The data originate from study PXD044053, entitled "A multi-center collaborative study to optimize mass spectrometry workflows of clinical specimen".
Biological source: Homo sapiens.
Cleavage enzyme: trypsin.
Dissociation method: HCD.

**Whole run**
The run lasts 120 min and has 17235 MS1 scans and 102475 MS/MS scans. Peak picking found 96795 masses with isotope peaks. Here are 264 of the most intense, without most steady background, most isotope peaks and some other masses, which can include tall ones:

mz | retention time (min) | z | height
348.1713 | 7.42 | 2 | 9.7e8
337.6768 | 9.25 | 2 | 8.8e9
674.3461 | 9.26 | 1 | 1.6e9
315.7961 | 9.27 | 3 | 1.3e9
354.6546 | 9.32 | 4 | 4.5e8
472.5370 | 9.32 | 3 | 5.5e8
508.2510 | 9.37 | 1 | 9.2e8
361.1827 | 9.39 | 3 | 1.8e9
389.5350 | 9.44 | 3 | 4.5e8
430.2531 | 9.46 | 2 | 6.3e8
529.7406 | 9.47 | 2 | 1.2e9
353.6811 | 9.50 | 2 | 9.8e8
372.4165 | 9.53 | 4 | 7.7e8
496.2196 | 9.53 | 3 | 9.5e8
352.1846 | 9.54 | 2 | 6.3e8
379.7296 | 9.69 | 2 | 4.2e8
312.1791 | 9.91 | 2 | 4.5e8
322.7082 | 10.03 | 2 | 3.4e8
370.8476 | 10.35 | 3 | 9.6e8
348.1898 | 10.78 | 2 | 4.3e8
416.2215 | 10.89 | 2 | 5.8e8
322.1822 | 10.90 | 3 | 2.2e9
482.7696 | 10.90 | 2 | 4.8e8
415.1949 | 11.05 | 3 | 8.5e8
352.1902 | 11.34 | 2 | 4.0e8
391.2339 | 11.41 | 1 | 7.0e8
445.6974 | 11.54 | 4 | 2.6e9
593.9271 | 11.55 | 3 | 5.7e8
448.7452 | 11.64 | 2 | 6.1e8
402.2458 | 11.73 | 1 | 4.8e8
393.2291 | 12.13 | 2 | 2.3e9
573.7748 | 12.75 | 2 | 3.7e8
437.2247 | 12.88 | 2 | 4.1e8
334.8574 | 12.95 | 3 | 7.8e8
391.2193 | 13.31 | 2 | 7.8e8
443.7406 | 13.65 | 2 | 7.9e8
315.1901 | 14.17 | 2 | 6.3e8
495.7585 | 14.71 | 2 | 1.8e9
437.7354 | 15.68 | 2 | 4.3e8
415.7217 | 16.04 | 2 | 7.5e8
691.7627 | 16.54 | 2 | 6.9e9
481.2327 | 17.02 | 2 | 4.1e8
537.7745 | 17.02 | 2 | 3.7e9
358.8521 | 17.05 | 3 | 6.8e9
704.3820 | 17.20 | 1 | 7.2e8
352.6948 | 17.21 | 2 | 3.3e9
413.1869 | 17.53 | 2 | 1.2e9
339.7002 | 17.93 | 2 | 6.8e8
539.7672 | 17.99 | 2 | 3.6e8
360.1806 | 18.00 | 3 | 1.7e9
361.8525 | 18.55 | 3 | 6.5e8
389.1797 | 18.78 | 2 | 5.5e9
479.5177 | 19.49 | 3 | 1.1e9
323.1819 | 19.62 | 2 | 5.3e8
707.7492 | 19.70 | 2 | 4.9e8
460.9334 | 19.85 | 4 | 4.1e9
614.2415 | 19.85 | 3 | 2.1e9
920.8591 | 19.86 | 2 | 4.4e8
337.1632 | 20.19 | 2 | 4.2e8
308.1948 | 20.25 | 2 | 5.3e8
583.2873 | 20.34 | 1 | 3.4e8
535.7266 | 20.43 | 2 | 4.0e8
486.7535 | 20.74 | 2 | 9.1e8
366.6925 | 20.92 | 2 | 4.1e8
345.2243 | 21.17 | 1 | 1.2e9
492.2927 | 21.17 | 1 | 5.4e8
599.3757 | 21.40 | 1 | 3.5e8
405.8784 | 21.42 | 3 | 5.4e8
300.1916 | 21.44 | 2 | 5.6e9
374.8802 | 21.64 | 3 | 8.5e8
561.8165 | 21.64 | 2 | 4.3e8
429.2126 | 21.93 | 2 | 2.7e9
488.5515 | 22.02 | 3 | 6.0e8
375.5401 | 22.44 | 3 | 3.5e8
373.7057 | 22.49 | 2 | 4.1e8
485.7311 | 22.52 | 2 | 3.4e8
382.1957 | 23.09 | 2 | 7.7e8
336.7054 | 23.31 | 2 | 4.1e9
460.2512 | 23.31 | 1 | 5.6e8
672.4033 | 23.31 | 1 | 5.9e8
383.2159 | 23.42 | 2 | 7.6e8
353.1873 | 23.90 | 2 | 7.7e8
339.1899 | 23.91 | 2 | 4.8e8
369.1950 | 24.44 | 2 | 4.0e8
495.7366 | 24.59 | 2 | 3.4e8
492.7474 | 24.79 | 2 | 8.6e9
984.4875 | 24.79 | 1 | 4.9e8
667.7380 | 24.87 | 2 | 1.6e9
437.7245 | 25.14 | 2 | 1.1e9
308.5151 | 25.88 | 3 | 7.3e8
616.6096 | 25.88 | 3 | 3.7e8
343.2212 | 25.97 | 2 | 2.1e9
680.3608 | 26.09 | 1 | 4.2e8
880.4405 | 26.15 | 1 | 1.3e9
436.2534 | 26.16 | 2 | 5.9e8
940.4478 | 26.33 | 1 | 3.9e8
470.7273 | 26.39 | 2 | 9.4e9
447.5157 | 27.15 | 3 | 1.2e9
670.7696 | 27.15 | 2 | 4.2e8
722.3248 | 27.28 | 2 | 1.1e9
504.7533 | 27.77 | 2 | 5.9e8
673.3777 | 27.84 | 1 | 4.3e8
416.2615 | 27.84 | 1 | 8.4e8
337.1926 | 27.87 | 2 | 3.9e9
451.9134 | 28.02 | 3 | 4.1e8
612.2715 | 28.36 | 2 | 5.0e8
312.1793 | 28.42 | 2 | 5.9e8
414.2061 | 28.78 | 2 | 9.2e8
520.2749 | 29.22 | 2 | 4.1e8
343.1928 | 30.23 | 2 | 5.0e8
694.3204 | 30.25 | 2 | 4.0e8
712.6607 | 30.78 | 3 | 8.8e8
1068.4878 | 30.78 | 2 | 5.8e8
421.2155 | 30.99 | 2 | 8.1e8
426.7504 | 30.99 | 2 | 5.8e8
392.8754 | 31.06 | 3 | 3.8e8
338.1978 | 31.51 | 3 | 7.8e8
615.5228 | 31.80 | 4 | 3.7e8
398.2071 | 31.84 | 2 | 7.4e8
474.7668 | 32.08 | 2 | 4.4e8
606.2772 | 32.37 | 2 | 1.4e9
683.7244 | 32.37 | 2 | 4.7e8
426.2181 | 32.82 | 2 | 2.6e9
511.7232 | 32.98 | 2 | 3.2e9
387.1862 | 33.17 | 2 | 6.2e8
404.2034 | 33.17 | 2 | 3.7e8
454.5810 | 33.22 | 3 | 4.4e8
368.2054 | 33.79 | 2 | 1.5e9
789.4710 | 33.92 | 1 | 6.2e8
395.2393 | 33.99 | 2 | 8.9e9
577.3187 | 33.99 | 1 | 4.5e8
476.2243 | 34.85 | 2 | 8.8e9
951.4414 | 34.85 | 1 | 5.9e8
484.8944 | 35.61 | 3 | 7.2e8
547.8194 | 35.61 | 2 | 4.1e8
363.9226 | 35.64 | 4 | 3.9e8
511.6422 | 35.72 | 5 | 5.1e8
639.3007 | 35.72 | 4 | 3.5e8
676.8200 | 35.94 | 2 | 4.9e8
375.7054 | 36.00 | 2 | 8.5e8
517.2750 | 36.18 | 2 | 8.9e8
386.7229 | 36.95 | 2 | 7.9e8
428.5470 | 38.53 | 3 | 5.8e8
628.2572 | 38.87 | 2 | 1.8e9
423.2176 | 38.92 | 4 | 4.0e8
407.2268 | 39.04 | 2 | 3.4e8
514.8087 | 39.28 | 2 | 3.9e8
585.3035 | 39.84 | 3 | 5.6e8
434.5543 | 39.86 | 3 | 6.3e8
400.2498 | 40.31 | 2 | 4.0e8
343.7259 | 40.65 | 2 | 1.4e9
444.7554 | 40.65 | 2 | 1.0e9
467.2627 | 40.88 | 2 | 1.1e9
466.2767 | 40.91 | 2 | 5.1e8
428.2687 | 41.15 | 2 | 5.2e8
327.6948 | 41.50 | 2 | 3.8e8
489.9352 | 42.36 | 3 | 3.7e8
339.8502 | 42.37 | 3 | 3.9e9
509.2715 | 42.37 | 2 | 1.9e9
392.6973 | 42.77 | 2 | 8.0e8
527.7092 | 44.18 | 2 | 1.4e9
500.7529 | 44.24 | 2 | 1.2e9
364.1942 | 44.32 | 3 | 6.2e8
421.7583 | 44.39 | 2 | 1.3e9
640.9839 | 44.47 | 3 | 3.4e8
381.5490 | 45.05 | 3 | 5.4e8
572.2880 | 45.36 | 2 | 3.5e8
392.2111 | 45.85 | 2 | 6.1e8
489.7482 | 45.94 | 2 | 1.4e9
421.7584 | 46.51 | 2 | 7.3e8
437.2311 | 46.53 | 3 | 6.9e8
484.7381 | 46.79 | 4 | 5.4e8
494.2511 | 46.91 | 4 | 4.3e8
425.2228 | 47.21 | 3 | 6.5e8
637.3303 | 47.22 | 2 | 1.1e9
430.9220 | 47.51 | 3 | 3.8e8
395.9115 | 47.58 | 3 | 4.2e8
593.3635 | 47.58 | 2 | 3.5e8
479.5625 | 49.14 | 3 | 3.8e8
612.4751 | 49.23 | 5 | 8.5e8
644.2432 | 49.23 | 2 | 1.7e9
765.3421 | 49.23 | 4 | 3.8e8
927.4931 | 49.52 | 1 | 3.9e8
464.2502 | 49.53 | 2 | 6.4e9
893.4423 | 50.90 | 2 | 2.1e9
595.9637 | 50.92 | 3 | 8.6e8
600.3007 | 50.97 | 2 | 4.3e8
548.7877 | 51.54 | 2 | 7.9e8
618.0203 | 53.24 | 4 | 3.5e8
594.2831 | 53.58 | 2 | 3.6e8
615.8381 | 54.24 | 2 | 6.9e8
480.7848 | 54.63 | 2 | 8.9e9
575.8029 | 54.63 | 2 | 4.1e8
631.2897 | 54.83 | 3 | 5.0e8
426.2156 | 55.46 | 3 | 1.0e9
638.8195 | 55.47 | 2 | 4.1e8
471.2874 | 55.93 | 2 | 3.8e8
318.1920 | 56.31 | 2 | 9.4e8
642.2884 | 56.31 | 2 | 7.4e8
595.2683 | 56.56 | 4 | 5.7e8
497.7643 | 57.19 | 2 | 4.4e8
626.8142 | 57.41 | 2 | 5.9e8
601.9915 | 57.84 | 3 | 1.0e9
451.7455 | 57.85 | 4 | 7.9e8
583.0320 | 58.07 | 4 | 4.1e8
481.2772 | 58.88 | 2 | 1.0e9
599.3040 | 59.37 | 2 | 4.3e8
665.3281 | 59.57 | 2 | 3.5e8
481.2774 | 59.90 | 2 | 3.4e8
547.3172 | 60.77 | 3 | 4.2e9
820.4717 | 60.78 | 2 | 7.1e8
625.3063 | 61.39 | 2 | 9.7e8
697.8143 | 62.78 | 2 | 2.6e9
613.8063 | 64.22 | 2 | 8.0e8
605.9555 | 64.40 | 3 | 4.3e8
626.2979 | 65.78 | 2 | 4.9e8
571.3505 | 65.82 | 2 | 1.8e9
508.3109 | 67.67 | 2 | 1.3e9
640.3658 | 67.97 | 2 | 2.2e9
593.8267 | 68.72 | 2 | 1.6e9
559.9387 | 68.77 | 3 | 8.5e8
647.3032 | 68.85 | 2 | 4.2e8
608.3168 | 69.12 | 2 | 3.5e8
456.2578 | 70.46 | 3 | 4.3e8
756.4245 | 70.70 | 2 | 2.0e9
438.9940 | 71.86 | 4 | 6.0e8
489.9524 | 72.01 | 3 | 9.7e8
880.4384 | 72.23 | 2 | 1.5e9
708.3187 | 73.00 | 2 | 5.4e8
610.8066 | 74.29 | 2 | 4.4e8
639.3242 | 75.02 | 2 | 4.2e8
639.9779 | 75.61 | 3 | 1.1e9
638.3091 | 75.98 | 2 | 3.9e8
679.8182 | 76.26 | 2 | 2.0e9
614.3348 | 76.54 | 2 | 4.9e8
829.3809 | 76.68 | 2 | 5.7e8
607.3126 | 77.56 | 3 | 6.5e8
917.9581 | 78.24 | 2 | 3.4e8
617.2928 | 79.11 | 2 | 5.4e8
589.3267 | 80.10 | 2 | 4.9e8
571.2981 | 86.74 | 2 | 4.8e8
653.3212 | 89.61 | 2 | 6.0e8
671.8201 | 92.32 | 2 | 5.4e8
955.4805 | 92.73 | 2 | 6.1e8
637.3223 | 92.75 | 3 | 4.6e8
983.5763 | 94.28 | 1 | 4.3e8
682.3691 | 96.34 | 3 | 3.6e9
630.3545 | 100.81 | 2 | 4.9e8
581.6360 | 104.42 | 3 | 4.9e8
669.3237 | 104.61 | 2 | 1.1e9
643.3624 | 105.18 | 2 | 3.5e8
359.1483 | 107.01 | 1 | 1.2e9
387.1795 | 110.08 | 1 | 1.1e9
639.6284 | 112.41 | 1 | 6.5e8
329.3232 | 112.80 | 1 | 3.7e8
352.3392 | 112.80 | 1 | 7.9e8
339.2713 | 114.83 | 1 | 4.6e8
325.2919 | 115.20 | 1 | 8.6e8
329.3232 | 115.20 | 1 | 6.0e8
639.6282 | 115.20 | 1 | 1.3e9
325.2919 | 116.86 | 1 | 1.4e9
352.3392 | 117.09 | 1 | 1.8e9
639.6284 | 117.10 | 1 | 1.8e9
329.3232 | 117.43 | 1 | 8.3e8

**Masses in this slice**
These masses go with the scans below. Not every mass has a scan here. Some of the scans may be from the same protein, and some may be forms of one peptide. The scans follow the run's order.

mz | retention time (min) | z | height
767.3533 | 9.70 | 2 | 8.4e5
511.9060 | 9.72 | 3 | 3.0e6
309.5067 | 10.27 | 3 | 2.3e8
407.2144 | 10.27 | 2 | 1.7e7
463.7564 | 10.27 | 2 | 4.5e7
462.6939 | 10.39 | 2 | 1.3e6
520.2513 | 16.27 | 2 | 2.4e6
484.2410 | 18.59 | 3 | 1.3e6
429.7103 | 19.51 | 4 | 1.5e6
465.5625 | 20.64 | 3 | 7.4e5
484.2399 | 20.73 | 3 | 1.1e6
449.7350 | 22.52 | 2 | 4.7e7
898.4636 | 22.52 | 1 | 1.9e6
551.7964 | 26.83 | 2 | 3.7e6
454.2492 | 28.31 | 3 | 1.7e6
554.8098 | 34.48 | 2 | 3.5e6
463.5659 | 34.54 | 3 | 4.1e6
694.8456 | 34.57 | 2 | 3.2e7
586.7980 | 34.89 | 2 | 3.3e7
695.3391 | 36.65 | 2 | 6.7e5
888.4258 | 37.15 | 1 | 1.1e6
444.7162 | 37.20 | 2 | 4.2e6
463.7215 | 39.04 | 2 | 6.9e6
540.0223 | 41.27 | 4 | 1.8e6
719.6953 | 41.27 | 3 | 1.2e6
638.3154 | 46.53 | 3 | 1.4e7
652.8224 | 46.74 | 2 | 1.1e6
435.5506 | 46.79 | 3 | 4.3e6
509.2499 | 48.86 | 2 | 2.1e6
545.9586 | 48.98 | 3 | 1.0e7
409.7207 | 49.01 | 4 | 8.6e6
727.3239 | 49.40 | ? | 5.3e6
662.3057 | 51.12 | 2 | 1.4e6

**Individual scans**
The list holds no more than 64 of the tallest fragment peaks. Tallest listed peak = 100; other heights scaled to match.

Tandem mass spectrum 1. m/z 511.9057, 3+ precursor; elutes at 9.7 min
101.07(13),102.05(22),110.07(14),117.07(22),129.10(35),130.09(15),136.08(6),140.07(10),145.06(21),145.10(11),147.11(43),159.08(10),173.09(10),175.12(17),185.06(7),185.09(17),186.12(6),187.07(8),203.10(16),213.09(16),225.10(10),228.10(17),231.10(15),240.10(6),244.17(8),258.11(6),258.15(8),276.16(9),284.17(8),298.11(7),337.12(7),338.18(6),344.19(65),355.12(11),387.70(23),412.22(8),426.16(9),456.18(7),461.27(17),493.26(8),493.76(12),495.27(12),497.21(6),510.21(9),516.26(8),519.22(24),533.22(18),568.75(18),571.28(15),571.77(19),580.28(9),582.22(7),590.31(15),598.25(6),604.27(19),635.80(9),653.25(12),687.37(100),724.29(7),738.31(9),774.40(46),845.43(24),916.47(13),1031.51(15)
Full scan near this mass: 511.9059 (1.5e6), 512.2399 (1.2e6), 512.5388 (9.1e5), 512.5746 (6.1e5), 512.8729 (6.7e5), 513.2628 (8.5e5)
Fragment ions: 147.11 y1, 276.16 y2, 461.27 y3, 590.31 y4, 687.37 y5, 344.19 y5 2+, 774.40 y6, 387.70 y6 2+, 845.43 y7, 916.47 y8, 1031.51 y9, 516.26 y9 2+, 580.28 y10 2+, 145.06 b2, 129.10 y1-H2O, 130.09 y1-NH3, 258.15 y2-H2O, 571.28 y10-H2O 2+, 571.77 y10-NH3 2+, 635.80 y11-H2O 2+, 228.10 b3-H2O, 117.07 a2, 159.08 internal-AS, 185.09 internal-SP, 187.07 internal-DA, 203.10 internal-TE-CO, 213.09 internal-TE-H2O, 231.10 internal-TE, 240.10 internal-EQ-H2O, 258.11 internal-EQ, 101.07 imm. Q, 102.05 imm. E
Rank 1: GSTEQDAASPEK[+57.0215]EK 0.90

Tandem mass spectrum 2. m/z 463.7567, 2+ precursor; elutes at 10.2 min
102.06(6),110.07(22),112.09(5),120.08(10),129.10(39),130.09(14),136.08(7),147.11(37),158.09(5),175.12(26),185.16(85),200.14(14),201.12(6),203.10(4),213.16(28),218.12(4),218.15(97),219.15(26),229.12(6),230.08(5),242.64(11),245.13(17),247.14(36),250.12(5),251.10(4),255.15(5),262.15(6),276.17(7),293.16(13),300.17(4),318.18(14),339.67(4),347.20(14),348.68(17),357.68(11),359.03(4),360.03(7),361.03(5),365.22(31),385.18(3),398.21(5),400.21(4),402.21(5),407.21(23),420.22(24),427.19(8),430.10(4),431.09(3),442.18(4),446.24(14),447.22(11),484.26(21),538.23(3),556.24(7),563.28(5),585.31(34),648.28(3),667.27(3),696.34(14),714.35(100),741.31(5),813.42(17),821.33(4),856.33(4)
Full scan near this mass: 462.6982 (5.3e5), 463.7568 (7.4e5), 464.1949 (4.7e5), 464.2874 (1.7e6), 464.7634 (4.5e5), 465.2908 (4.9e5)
Fragment ions: 175.12 y1, 276.17 y2, 347.20 y3, 484.26 y4, 242.64 y4 2+, 585.31 y5, 293.16 y5 2+, 714.35 y6, 357.68 y6 2+, 813.42 y7, 407.21 y7 2+, 213.16 b2, 158.09 y1-NH3, 696.34 y6-H2O, 348.68 y6-H2O 2+, 398.21 y7-H2O 2+, 185.16 a2, 201.12 internal-VE-CO, 229.12 internal-VE, 102.06 imm. E, 110.07 imm. H, 112.09 imm. R-NH3
Rank 1: LVETHATR 0.99

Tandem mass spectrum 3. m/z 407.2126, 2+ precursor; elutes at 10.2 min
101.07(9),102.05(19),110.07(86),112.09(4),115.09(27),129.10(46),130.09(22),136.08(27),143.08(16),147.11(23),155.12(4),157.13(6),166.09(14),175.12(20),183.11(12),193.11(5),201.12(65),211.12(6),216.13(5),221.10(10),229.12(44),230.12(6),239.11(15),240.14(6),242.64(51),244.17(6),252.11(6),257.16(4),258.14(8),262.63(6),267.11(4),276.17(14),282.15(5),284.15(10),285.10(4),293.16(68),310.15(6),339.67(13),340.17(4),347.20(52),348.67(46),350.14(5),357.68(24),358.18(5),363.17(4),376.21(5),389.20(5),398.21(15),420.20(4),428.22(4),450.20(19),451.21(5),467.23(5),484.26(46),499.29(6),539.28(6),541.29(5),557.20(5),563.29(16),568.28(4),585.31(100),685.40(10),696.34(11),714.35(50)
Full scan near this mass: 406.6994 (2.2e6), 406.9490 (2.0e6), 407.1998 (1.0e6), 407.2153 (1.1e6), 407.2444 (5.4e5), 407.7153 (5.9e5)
Compared with scan 2, the neutral mass is about 113.09 Da lighter. The two peak together, so the shorter may have broken off the longer in the ion source. Recurring here: that scan's y2, y3, y4, y4 2+, y5, y5 2+, y6 and y6 2+.
Fragment ions: 175.12 y1, 276.17 y2, 347.20 y3, 484.26 y4, 242.64 y4 2+, 585.31 y5, 293.16 y5 2+, 714.35 y6, 357.68 y6 2+, 229.12 b2, 467.23 b4, 568.28 y5-NH3, 284.15 y5-H2O 2+, 696.34 y6-H2O, 348.67 y6-H2O 2+, 201.12 a2, 398.21 precursor-H2O 2+, 211.12 internal-TH-CO, 221.10 internal-TH-H2O, 239.11 internal-TH, 310.15 internal-THA, 102.05 imm. E, 110.07 imm. H, 112.09 imm. R-NH3
Rank 1: VETHATR 0.99

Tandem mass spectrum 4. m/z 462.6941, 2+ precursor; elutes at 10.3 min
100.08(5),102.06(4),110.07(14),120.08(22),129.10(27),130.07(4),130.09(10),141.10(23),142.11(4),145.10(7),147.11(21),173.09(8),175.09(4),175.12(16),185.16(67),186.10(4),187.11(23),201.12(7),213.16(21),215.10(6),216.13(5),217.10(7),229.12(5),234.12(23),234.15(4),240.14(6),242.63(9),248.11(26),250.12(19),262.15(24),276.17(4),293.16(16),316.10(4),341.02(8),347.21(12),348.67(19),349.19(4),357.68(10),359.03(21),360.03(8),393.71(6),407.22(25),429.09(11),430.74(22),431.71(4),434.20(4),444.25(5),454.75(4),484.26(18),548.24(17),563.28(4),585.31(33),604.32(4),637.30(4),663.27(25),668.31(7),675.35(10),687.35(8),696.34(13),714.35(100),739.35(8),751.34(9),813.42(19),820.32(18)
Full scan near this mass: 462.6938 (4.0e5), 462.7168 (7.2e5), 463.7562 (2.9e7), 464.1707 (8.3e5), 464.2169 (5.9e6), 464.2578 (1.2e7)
Fragment ions: 175.12 y1, 262.15 y2, 434.20 y4, 548.24 y5, 663.27 y6, 234.12 a2, 120.08 imm. F
Rank 1: NFDNGDSR 0.90

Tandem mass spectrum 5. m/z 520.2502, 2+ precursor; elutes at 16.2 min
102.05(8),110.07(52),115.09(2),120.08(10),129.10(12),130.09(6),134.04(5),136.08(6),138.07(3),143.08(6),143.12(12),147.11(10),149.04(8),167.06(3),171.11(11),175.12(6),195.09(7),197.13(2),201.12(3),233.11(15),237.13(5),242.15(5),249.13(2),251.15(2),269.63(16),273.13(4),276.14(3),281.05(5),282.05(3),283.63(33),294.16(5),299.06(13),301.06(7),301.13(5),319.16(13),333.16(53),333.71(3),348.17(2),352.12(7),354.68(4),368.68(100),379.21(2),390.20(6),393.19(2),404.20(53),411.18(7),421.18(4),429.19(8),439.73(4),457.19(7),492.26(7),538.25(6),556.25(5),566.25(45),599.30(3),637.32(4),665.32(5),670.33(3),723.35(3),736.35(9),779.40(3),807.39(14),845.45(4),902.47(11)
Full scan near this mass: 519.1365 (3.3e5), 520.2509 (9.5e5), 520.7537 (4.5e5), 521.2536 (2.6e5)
Fragment ions: 134.04 y1, 233.11 y2, 301.13 b2, 429.19 b3, 566.25 b4, 283.63 b4 2+, 665.32 b5, 333.16 b5 2+, 736.35 b6, 368.68 b6 2+, 807.39 b7, 404.20 b7 2+, 411.18 b3-H2O, 273.13 a2, 538.25 a4, 637.32 a5, 779.40 a7, 115.09 internal-AA-CO, 143.08 internal-AA, 143.12 internal-VA-CO, 171.11 internal-VA, 237.13 internal-HV, 242.15 internal-VAA, 110.07 imm. H, 136.08 imm. Y
Rank 1: HYQHVAAVD 0.99

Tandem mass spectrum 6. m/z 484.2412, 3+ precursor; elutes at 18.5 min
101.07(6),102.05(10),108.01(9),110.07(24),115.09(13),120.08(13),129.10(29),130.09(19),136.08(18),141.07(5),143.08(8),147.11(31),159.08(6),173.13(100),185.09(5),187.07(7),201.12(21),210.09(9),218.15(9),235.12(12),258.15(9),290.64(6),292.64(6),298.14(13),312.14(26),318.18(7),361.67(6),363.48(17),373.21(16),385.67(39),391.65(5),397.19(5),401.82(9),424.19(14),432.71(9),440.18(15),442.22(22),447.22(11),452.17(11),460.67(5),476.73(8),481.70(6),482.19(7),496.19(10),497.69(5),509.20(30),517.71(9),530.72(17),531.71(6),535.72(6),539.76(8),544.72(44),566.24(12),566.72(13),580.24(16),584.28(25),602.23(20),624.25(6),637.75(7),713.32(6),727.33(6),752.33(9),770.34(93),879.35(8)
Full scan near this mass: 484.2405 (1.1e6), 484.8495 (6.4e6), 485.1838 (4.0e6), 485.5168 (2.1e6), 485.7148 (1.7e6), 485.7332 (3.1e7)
Fragment ions: 147.11 y1, 373.21 y3, 312.14 b4 2+, 361.67 b5 2+, 397.19 b6 2+, 432.71 b7 2+, 539.76 b9 2+, 129.10 y1-H2O, 130.09 y1-NH3, 258.15 y2-H2O, 424.19 b7-NH3 2+, 101.07 imm. Q, 102.05 imm. E, 110.07 imm. H, 136.08 imm. Y
Rank 1: HYQH[+57.0215]VAAVDPEK 0.40; else H[+57.0215]YQHVAAVDPEK 0.30; else other 0.30
The doubt is over which residue is modified.

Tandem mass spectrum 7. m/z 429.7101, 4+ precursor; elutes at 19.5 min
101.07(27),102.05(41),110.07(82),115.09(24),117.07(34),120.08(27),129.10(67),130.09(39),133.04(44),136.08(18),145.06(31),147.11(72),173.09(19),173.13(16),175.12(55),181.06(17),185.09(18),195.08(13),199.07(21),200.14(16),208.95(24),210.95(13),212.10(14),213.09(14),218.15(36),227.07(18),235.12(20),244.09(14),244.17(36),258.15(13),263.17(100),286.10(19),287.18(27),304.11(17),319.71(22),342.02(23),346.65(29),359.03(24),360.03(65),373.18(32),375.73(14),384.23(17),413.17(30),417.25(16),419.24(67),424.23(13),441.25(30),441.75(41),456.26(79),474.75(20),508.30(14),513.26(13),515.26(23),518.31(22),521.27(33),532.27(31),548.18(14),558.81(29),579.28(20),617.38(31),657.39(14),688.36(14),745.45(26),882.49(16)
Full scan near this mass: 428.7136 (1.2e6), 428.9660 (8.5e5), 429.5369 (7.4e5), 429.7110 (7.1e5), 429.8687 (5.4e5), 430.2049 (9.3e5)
Fragment ions: 175.12 y1, 419.24 y3, 518.31 y4, 617.38 y5, 745.45 y6, 882.49 y7, 441.75 y7 2+, 558.81 y9 2+, 145.06 b2, 117.07 a2, 101.07 imm. Q, 110.07 imm. H, 120.08 imm. F, 133.04 imm. C(cam)
Rank 1: SGSC[+57.0215]AHPHHQVVPFR 0.99

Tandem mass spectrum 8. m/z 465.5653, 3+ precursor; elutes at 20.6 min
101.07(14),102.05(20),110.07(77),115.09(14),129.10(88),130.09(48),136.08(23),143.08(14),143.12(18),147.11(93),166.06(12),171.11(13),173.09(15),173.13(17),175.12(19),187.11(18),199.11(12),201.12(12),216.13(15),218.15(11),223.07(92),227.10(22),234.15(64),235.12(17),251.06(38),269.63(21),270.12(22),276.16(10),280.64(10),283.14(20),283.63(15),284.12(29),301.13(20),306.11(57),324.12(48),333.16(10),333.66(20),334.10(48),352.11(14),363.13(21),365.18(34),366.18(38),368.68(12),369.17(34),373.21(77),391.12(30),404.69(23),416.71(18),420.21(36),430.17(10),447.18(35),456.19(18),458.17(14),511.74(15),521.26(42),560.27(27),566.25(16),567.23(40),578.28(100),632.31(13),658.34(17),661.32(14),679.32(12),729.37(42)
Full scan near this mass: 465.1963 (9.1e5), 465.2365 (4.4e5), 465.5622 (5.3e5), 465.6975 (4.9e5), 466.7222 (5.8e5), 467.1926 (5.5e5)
Fragment ions: 147.11 y1, 276.16 y2, 373.21 y3, 187.11 y3 2+, 658.34 y6, 729.37 y7, 301.13 b2, 430.17 b3, 567.23 b4, 284.12 b4 2+, 333.66 b5 2+, 369.17 b6 2+, 404.69 b7 2+, 511.74 b9 2+, 560.27 b10 2+, 129.10 y1-H2O, 130.09 y1-NH3, 366.18 internal-Q[+0.9840]HV, 102.05 imm. E, 110.07 imm. H, 136.08 imm. Y
Rank 1: HYQ[+0.9840]HVAAVDPEK 0.85; else other 0.15

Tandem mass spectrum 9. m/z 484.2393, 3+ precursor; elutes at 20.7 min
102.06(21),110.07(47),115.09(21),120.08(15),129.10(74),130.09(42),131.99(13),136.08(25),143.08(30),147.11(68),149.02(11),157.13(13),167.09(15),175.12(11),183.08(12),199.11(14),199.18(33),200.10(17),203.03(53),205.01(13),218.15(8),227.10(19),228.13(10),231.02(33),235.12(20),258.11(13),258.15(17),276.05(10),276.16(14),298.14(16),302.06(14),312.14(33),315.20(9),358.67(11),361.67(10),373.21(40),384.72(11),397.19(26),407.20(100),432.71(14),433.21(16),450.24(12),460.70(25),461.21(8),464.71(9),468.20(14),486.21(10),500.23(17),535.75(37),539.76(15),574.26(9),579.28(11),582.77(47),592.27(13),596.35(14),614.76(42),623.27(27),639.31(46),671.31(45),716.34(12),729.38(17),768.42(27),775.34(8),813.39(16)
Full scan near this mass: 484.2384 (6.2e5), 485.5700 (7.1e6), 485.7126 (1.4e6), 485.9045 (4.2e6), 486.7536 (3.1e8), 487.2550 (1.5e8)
Against scan 8, this peptide measures about 56.02 Da heavier. Shared peaks include scan 8's y1, y2, y3 and y7. Shifted by that mass, divided by the ion's charge: that scan's b4 2+ to 312.14, b5 2+ to 361.67, b6 2+ to 397.19, b7 2+ to 432.71, b9 2+ to 539.76.
Fragment ions: 147.11 y1, 276.16 y2, 373.21 y3, 729.38 y7, 486.21 b3, 623.27 b4, 312.14 b4 2+, 361.67 b5 2+, 397.19 b6 2+, 432.71 b7 2+, 539.76 b9 2+, 129.10 y1-H2O, 130.09 y1-NH3, 258.15 y2-H2O, 468.20 b3-H2O, 579.28 b10-H2O 2+, 167.09 a1, 102.06 imm. E, 110.07 imm. H, 136.08 imm. Y
Rank 1: H[+57.0215]YQHVAAVDPEK 0.65; else [+57.0215]-HYQHVAAVDPEK 0.05; else other 0.30
The doubt is over which residue is modified.

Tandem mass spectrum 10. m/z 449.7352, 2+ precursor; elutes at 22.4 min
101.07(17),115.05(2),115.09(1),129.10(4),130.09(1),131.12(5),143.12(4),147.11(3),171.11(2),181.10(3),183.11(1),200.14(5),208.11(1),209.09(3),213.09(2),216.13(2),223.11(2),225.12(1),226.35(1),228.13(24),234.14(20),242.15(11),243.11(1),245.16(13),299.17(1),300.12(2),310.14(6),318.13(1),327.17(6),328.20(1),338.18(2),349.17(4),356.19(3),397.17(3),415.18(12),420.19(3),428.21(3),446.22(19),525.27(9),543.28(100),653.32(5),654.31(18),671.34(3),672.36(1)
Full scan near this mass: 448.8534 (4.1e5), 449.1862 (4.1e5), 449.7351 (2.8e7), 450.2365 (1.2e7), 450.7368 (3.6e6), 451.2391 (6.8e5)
Fragment ions: 147.11 y1, 234.14 y2, 349.17 y3, 446.22 y4, 543.28 y5, 671.34 y6, 115.05 b2, 228.13 b3, 356.19 b4, 129.10 y1-H2O, 130.09 y1-NH3, 216.13 y2-H2O, 428.21 y4-H2O, 525.27 y5-H2O, 653.32 y6-H2O, 654.31 y6-NH3, 327.17 y6-H2O 2+, 338.18 b4-H2O, 200.14 a3, 328.20 a4, 143.12 internal-GL-CO, 171.11 internal-GL, 213.09 internal-PD, 242.15 internal-LQ, 299.17 internal-GLQ, 300.12 internal-PDS, 310.14 internal-PPD, 397.17 internal-PPDS, 101.07 imm. Q
Rank 1: GGLQPPDSK 0.99

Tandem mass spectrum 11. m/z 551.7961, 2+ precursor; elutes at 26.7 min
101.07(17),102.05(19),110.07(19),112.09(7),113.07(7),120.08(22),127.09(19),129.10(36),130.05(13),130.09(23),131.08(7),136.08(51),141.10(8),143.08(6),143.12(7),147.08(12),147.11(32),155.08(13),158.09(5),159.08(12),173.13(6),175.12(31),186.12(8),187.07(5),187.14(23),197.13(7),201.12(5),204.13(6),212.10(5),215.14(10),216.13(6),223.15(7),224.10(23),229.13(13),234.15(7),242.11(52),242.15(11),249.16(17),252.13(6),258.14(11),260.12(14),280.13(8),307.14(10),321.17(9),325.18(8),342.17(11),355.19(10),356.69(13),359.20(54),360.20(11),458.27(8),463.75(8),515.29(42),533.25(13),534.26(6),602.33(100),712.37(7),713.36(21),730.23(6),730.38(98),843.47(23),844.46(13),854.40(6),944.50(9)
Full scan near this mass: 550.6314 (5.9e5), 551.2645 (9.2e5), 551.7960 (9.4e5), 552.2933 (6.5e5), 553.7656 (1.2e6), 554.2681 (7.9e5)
Fragment ions: 175.12 y1, 359.20 y3, 458.27 y4, 515.29 y5, 602.33 y6, 730.38 y7, 843.47 y8, 159.08 b2, 260.12 b3, 158.09 y1-NH3, 342.17 y3-NH3, 712.37 y7-H2O, 713.36 y7-NH3, 356.69 y7-H2O 2+, 463.75 y9-H2O 2+, 242.11 b3-H2O, 355.19 b4-H2O, 131.08 a2, 187.14 internal-TL-CO, 197.13 internal-VP, 215.14 internal-TL, 242.15 internal-LQ, 101.07 imm. Q, 112.09 imm. R-NH3
Rank 1: ASTLQSGVPSR 0.99

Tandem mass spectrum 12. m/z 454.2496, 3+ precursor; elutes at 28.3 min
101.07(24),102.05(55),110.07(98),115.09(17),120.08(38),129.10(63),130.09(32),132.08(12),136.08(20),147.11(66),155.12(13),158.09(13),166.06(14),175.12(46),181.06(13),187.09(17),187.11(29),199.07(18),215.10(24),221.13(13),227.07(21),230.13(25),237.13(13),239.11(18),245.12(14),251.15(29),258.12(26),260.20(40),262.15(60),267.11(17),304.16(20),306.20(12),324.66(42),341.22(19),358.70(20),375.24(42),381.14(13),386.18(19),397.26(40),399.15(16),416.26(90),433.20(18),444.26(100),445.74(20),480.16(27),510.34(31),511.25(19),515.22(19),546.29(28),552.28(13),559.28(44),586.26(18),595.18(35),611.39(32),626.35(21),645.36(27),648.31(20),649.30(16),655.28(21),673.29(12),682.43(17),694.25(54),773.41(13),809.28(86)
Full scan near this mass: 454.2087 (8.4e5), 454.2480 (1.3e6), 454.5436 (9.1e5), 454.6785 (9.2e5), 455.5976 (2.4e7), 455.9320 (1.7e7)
Fragment ions: 175.12 y1, 304.16 y2, 433.20 y3, 546.29 y4, 645.36 y5, 773.41 y6, 237.13 b2, 358.70 b6 2+, 158.09 y1-NH3, 101.07 imm. Q, 102.05 imm. E, 110.07 imm. H
Rank 1: VHTHLQVIEER 0.95

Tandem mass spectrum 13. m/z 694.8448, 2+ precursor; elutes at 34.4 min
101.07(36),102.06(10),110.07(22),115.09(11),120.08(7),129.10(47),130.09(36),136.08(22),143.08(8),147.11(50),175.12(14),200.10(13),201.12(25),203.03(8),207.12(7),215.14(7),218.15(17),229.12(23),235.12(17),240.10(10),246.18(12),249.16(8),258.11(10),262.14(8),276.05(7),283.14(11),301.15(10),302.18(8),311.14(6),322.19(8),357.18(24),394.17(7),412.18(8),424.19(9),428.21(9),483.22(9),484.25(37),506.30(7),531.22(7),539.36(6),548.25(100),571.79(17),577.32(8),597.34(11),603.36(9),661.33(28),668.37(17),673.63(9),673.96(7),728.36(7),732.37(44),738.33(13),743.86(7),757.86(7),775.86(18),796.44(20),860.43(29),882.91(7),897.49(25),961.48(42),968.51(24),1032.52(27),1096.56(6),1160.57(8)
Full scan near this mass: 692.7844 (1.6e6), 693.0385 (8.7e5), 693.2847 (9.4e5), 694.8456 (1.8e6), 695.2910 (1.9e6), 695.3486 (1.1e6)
Fragment ions: 175.12 y1, 548.25 y4, 661.33 y5, 732.37 y6, 860.43 y7, 961.48 y8, 1032.52 y9, 1160.57 y10, 229.12 b2, 357.18 b3, 428.21 b4, 728.36 b7, 484.25 y4-CH4SO, 531.22 y4-NH3, 597.34 y5-CH4SO, 668.37 y6-CH4SO, 796.44 y7-CH4SO, 968.51 y9-CH4SO, 571.79 y10-H2O 2+, 201.12 a2, 283.14 internal-QAT-H2O, 301.15 internal-QAT, 101.07 imm. Q, 102.06 imm. E
Rank 1: VEQATQAIPM[+15.9949]ER 0.99

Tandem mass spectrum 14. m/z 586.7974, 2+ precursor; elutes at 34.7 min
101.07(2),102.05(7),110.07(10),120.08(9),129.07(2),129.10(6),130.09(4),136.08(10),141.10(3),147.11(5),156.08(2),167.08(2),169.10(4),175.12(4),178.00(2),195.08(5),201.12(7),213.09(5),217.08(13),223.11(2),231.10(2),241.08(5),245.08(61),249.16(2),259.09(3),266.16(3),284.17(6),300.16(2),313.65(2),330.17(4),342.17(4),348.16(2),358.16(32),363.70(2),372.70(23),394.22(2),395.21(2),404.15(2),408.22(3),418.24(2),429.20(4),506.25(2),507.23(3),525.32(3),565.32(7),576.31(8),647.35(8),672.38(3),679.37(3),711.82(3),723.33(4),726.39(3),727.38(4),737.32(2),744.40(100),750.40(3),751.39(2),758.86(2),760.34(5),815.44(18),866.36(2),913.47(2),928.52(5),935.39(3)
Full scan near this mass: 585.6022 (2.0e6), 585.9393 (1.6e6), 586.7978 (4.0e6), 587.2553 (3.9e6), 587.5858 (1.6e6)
Fragment ions: 175.12 y1, 418.24 y4, 576.31 y6, 647.35 y7, 744.40 y8, 372.70 y8 2+, 815.44 y9, 408.22 y9 2+, 928.52 y10, 245.08 b2, 358.16 b3, 429.20 b4, 726.39 y8-H2O, 363.70 y8-H2O 2+, 217.08 a2, 330.17 a3, 101.07 internal-AG-CO, 129.07 internal-AG, 141.10 internal-AP-CO, 169.10 internal-AP, 102.05 imm. E
Rank 1: DELAPAGTGVSR 0.99

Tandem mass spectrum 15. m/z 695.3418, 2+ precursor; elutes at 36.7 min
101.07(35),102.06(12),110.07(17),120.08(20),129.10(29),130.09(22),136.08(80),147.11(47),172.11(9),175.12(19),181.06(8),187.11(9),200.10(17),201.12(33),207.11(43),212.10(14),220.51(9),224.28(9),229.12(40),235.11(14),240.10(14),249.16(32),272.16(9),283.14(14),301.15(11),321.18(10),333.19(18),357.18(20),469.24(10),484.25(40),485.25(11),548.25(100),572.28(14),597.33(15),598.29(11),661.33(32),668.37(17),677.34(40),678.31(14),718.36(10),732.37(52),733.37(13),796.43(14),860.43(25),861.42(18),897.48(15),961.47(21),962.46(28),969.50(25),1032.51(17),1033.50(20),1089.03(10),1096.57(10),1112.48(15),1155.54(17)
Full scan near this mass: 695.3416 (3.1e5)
Fragment ions: 175.12 y1, 548.25 y4, 661.33 y5, 732.37 y6, 860.43 y7, 961.47 y8, 1032.51 y9, 229.12 b2, 357.18 b3, 484.25 y4-CH4SO, 597.33 y5-CH4SO, 668.37 y6-CH4SO, 796.43 y7-CH4SO, 897.48 y8-CH4SO, 1096.57 y10-CH4SO, 572.28 y10-NH3 2+, 201.12 a2, 283.14 internal-QAT-H2O, 301.15 internal-QAT, 101.07 imm. Q, 102.06 imm. E
Rank 1: VEQATQAIPM[+15.9949]ER via the M+1 peak 0.45; else VEQATQ[+0.9840]AIPM[+15.9949]ER 0.35; else other 0.20
Deamidation and a 13C precursor both add about 1 Da.

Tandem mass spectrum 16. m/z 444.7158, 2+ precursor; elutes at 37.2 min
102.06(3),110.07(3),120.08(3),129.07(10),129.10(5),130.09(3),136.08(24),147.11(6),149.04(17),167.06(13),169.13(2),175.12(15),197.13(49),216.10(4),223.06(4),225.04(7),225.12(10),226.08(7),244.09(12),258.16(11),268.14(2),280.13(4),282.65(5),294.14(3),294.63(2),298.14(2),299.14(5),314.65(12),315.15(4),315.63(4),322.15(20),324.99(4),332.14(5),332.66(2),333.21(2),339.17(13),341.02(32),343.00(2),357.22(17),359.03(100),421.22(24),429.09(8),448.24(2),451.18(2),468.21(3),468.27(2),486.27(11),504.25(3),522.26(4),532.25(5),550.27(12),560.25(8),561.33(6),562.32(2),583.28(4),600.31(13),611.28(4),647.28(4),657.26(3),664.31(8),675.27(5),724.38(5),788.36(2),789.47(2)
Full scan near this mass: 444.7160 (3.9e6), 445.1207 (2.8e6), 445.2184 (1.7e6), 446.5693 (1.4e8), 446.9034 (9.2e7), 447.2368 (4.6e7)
Fragment ions: 175.12 y1, 322.15 y2, 421.22 y3, 550.27 y4, 664.31 y5, 332.66 y5 2+, 225.12 b2, 339.17 b3, 468.21 b4, 258.16 y2-CH4SO, 357.22 y3-CH4SO, 486.27 y4-CH4SO, 532.25 y4-H2O, 600.31 y5-CH4SO, 647.28 y5-NH3, 451.18 b4-NH3, 197.13 a2, 102.06 imm. E
Rank 1: [-17.0265]-QINEVM[+15.9949]R 0.99

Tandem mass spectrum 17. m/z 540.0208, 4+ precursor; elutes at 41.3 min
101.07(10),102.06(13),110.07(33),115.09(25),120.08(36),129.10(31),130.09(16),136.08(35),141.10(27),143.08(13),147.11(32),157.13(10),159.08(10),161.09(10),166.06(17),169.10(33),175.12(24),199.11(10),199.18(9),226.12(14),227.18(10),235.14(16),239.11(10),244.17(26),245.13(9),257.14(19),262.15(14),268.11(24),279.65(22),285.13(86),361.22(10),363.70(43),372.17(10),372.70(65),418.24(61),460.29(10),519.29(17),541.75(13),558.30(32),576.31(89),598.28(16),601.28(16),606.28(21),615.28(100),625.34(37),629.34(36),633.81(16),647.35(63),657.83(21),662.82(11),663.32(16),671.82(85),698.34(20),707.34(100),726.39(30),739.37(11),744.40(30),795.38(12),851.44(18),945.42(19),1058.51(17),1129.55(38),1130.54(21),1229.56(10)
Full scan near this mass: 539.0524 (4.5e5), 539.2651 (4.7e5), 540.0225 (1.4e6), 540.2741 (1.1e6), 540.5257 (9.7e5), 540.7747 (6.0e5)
Relative to scan 14, this peptide measures about 984.47 Da heavier. The peaks in common include scan 14's y1, y4, y6, y7, y8 and y8 2+. Shifted by that mass: scan 14's b2 to 1229.56 (b10 here).
Fragment ions: 175.12 y1, 262.15 y2, 361.22 y3, 418.24 y4, 519.29 y5, 576.31 y6, 647.35 y7, 744.40 y8, 372.70 y8 2+, 285.13 b2, 372.17 b3, 1229.56 b10, 615.28 b10 2+, 671.82 b11 2+, 707.34 b12 2+, 245.13 y2-NH3, 558.30 y6-H2O, 279.65 y6-H2O 2+, 629.34 y7-H2O, 726.39 y8-H2O, 363.70 y8-H2O 2+, 606.28 b10-H2O 2+, 662.82 b11-H2O 2+, 698.34 b12-H2O 2+, 257.14 a2, 141.10 internal-AP-CO, 159.08 internal-GT, 169.10 internal-AP, 226.12 internal-PAG, 101.07 imm. Q, 102.06 imm. E, 110.07 imm. H, 120.08 imm. F, 663.32 b11-H2O 2+ isotope
Rank 1: FHSSEIQRDELAPAGTGVSR 0.99

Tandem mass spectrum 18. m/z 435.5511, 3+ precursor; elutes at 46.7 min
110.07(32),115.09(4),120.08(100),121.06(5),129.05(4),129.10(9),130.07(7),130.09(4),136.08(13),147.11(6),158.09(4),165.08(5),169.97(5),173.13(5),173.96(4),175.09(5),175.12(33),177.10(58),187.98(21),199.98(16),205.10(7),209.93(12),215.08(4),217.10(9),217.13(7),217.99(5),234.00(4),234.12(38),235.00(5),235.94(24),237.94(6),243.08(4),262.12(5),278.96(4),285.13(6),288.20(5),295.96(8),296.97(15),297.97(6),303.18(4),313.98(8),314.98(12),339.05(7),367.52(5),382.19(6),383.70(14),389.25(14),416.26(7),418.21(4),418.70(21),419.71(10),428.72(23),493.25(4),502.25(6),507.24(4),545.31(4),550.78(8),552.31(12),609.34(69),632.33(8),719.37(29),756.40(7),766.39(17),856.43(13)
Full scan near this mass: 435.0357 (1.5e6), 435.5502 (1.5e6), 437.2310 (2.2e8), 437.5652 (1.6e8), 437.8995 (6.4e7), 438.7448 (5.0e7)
Fragment ions: 175.12 y1, 303.18 y2, 416.26 y3, 545.31 y4, 632.33 y5, 719.37 y6, 856.43 y7, 428.72 y7 2+, 502.25 y8 2+, 550.78 y9 2+, 367.52 y9 3+, 205.10 b2, 158.09 y1-NH3, 419.71 y7-H2O 2+, 493.25 y8-H2O 2+, 177.10 a2, 285.13 internal-FH, 382.19 internal-PFH, 110.07 imm. H, 120.08 imm. F
Rank 1: GFPFHSSEIQR 0.99

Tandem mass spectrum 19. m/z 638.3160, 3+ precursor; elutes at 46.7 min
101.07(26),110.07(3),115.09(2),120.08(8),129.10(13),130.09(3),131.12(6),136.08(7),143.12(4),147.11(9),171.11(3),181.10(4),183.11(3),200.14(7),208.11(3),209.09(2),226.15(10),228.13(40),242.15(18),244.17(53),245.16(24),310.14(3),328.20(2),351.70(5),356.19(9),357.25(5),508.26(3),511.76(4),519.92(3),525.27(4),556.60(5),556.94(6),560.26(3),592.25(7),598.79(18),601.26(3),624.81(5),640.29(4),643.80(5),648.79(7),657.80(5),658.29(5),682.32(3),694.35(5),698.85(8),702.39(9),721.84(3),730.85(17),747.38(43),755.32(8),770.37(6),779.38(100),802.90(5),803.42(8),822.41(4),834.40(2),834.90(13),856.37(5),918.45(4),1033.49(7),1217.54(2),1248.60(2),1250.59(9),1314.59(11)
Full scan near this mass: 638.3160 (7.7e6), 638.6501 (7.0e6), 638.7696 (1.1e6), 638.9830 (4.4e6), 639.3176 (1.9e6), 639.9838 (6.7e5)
Compared with scan 10, the neutral mass is about 1014.47 Da heavier. The peaks in common include scan 10's b3, b4 and y1. Moved by the same mass: that scan's y2 to 1248.60 (y11 here).
Fragment ions: 147.11 y1, 244.17 y2, 357.25 y3, 702.39 y6, 351.70 y6 2+, 918.45 y8, 1033.49 y9, 1248.60 y11, 624.81 y11 2+, 682.32 y12 2+, 730.85 y13 2+, 779.38 y14 2+, 228.13 b3, 356.19 b4, 129.10 y1-H2O, 130.09 y1-NH3, 226.15 y2-H2O, 698.85 y13-CH4SO 2+, 721.84 y13-H2O 2+, 747.38 y14-CH4SO 2+, 770.37 y14-H2O 2+, 834.40 y15-H2O 2+, 834.90 y15-NH3 2+, 200.14 a3, 328.20 a4, 143.12 internal-GL-CO, 171.11 internal-GL, 242.15 internal-LQ, 310.14 internal-PPD, 525.27 internal-PPDSK, 640.29 internal-PPDSKD, 101.07 imm. Q
Rank 1: GGLQPPDSKDDTPM[+15.9949]TLPK 0.99

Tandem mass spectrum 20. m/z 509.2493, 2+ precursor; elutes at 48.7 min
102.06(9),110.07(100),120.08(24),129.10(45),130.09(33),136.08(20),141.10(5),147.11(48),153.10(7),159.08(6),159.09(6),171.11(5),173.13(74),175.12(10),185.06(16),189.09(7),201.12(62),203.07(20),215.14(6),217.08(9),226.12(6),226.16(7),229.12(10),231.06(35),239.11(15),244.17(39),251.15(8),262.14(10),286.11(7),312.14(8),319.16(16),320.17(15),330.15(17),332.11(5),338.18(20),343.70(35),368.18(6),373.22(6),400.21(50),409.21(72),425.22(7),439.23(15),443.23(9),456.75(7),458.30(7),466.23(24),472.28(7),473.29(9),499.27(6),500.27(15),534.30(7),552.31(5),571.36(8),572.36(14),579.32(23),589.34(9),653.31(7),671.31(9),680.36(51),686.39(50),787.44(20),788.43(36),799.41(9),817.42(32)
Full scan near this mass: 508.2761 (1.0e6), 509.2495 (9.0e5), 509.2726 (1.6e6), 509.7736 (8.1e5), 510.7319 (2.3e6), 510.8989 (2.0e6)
Fragment ions: 147.11 y1, 244.17 y2, 458.30 y4, 589.34 y5, 686.39 y6, 343.70 y6 2+, 787.44 y7, 231.06 b2, 332.11 b3, 129.10 y1-H2O, 130.09 y1-NH3, 226.16 y2-H2O, 203.07 a2, 312.14 internal-TPM-H2O, 330.15 internal-TPM, 443.23 internal-PMTL
Rank 1: DDTPMTLPK 0.99

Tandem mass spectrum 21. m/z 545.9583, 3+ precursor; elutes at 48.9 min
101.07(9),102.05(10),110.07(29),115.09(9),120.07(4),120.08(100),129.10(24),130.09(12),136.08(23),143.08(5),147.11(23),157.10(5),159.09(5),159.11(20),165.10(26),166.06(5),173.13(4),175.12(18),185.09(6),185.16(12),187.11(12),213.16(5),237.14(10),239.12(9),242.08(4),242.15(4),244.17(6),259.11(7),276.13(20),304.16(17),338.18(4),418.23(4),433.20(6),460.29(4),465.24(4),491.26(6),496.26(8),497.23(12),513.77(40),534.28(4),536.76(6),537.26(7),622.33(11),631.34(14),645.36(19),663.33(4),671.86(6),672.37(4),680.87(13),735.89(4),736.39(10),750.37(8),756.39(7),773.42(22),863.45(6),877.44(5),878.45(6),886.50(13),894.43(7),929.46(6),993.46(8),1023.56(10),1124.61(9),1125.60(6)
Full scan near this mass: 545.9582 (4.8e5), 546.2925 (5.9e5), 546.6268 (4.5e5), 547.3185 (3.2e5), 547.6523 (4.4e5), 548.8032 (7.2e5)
Against scan 12, the neutral mass is about 275.13 Da heavier. The peaks in common include scan 12's y1, y2, y3, y5 and y6. Moved by the same mass, divided by the ion's charge: scan 12's b6 2+ to 496.26 (b8 2+ here).
Fragment ions: 175.12 y1, 304.16 y2, 433.20 y3, 645.36 y5, 773.42 y6, 886.50 y7, 1023.56 y8, 1124.61 y9, 631.34 y10 2+, 680.87 y11 2+, 276.13 b2, 750.37 b6, 863.45 b7, 496.26 b8 2+, 756.39 y6-NH3, 622.33 y10-H2O 2+, 671.86 y11-H2O 2+, 735.89 y12-H2O 2+, 736.39 y12-NH3 2+, 259.11 b2-NH3, 185.16 internal-VI-CO, 213.16 internal-VI, 237.14 internal-VH, 239.12 internal-HT, 242.15 internal-LQ, 338.18 internal-VHT, 101.07 imm. Q, 102.05 imm. E, 110.07 imm. H, 120.08 imm. F
Rank 1: FQVHTHLQVIEER 0.99

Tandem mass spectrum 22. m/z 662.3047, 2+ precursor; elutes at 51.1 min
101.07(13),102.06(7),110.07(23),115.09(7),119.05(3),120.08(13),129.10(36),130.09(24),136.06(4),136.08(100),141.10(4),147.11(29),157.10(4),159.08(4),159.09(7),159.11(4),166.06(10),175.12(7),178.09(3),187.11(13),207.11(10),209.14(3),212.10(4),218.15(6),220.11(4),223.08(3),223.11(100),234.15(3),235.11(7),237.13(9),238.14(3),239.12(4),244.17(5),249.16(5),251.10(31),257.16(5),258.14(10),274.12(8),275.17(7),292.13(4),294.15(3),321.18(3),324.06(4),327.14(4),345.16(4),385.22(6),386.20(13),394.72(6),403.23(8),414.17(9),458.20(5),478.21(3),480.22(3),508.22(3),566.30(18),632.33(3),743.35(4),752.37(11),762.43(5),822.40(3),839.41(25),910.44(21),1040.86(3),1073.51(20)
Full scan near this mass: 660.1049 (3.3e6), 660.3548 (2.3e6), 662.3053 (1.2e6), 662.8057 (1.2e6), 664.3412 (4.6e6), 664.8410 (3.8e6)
Fragment ions: 147.11 y1, 275.17 y2, 403.23 y3, 566.30 y4, 752.37 y5, 839.41 y6, 910.44 y7, 1073.51 y8, 251.10 b2, 414.17 b3, 129.10 y1-H2O, 130.09 y1-NH3, 257.16 y2-H2O, 258.14 y2-NH3, 385.22 y3-H2O, 386.20 y3-NH3, 223.11 a2, 159.08 internal-AS, 207.11 internal-YA-CO, 235.11 internal-YA, 274.12 internal-SW, 292.13 internal-YQ, 345.16 internal-ASW, 101.07 imm. Q, 136.08 imm. Y, 159.09 imm. W
Rank 1: SYYASWYQQK 0.99

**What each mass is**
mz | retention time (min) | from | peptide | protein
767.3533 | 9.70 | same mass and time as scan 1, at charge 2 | GSTEQDAASPEK[+57.0215]EK | APLP1
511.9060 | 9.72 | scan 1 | GSTEQDAASPEK[+57.0215]EK | APLP1
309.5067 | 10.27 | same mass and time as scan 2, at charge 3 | LVETHATR | APLP1
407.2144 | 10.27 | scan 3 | VETHATR | APLP1
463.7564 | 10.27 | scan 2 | LVETHATR | APLP1
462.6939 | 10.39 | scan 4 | NFDNGDSR | FSTL1
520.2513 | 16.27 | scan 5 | HYQHVAAVD | APLP1
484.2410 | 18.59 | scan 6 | HYQH[+57.0215]VAAVDPEK (only a guess) | APLP1, if the peptide is right
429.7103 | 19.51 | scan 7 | SGSC[+57.0215]AHPHHQVVPFR | APLP1
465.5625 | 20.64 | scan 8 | HYQ[+0.9840]HVAAVDPEK | APLP1
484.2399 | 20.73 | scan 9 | H[+57.0215]YQHVAAVDPEK (uncertain) | APLP1, if the peptide is right
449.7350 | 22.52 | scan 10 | GGLQPPDSK | APLP1
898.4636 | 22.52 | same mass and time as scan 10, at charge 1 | GGLQPPDSK | APLP1
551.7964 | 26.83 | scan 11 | ASTLQSGVPSR | IGKV1-27 (or a close relative)
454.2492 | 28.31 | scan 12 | VHTHLQVIEER | APLP1
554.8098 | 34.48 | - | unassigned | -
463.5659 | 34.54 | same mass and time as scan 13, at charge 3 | VEQATQAIPM[+15.9949]ER | APLP1
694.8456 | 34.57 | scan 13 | VEQATQAIPM[+15.9949]ER | APLP1
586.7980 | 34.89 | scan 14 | DELAPAGTGVSR | APLP1
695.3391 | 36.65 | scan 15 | VEQATQAIPM[+15.9949]ER via the M+1 peak (uncertain) | APLP1
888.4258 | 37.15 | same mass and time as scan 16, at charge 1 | [-17.0265]-QINEVM[+15.9949]R | APLP1
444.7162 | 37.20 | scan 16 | [-17.0265]-QINEVM[+15.9949]R | APLP1
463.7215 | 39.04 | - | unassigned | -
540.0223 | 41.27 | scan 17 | FHSSEIQRDELAPAGTGVSR | APLP1
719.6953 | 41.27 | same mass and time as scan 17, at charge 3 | FHSSEIQRDELAPAGTGVSR | APLP1
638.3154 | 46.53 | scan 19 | GGLQPPDSKDDTPM[+15.9949]TLPK | APLP1
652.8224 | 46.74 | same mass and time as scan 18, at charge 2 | GFPFHSSEIQR | APLP1
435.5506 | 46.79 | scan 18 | GFPFHSSEIQR | APLP1
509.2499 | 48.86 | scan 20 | DDTPMTLPK | APLP1
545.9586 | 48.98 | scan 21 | FQVHTHLQVIEER | APLP1
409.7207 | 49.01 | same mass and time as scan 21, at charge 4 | FQVHTHLQVIEER | APLP1
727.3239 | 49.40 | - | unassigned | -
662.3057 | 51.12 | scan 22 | SYYASWYQQK | IGLV3-19

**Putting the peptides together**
- Scans 1, 2, 3, 5, 7, 8, 10, 12, 13, 14, 15, 16, 17, 18, 19, 20 and 21: 16 peptides of Amyloid beta precursor like protein 1 (APLP1, P51693). These scans cover residues 107-118, 125-139, 324-330, 372-379, 430-441, 447-459, 508-539 and 557-579 of its 650 residues. Scans 6 and 9 may belong here too.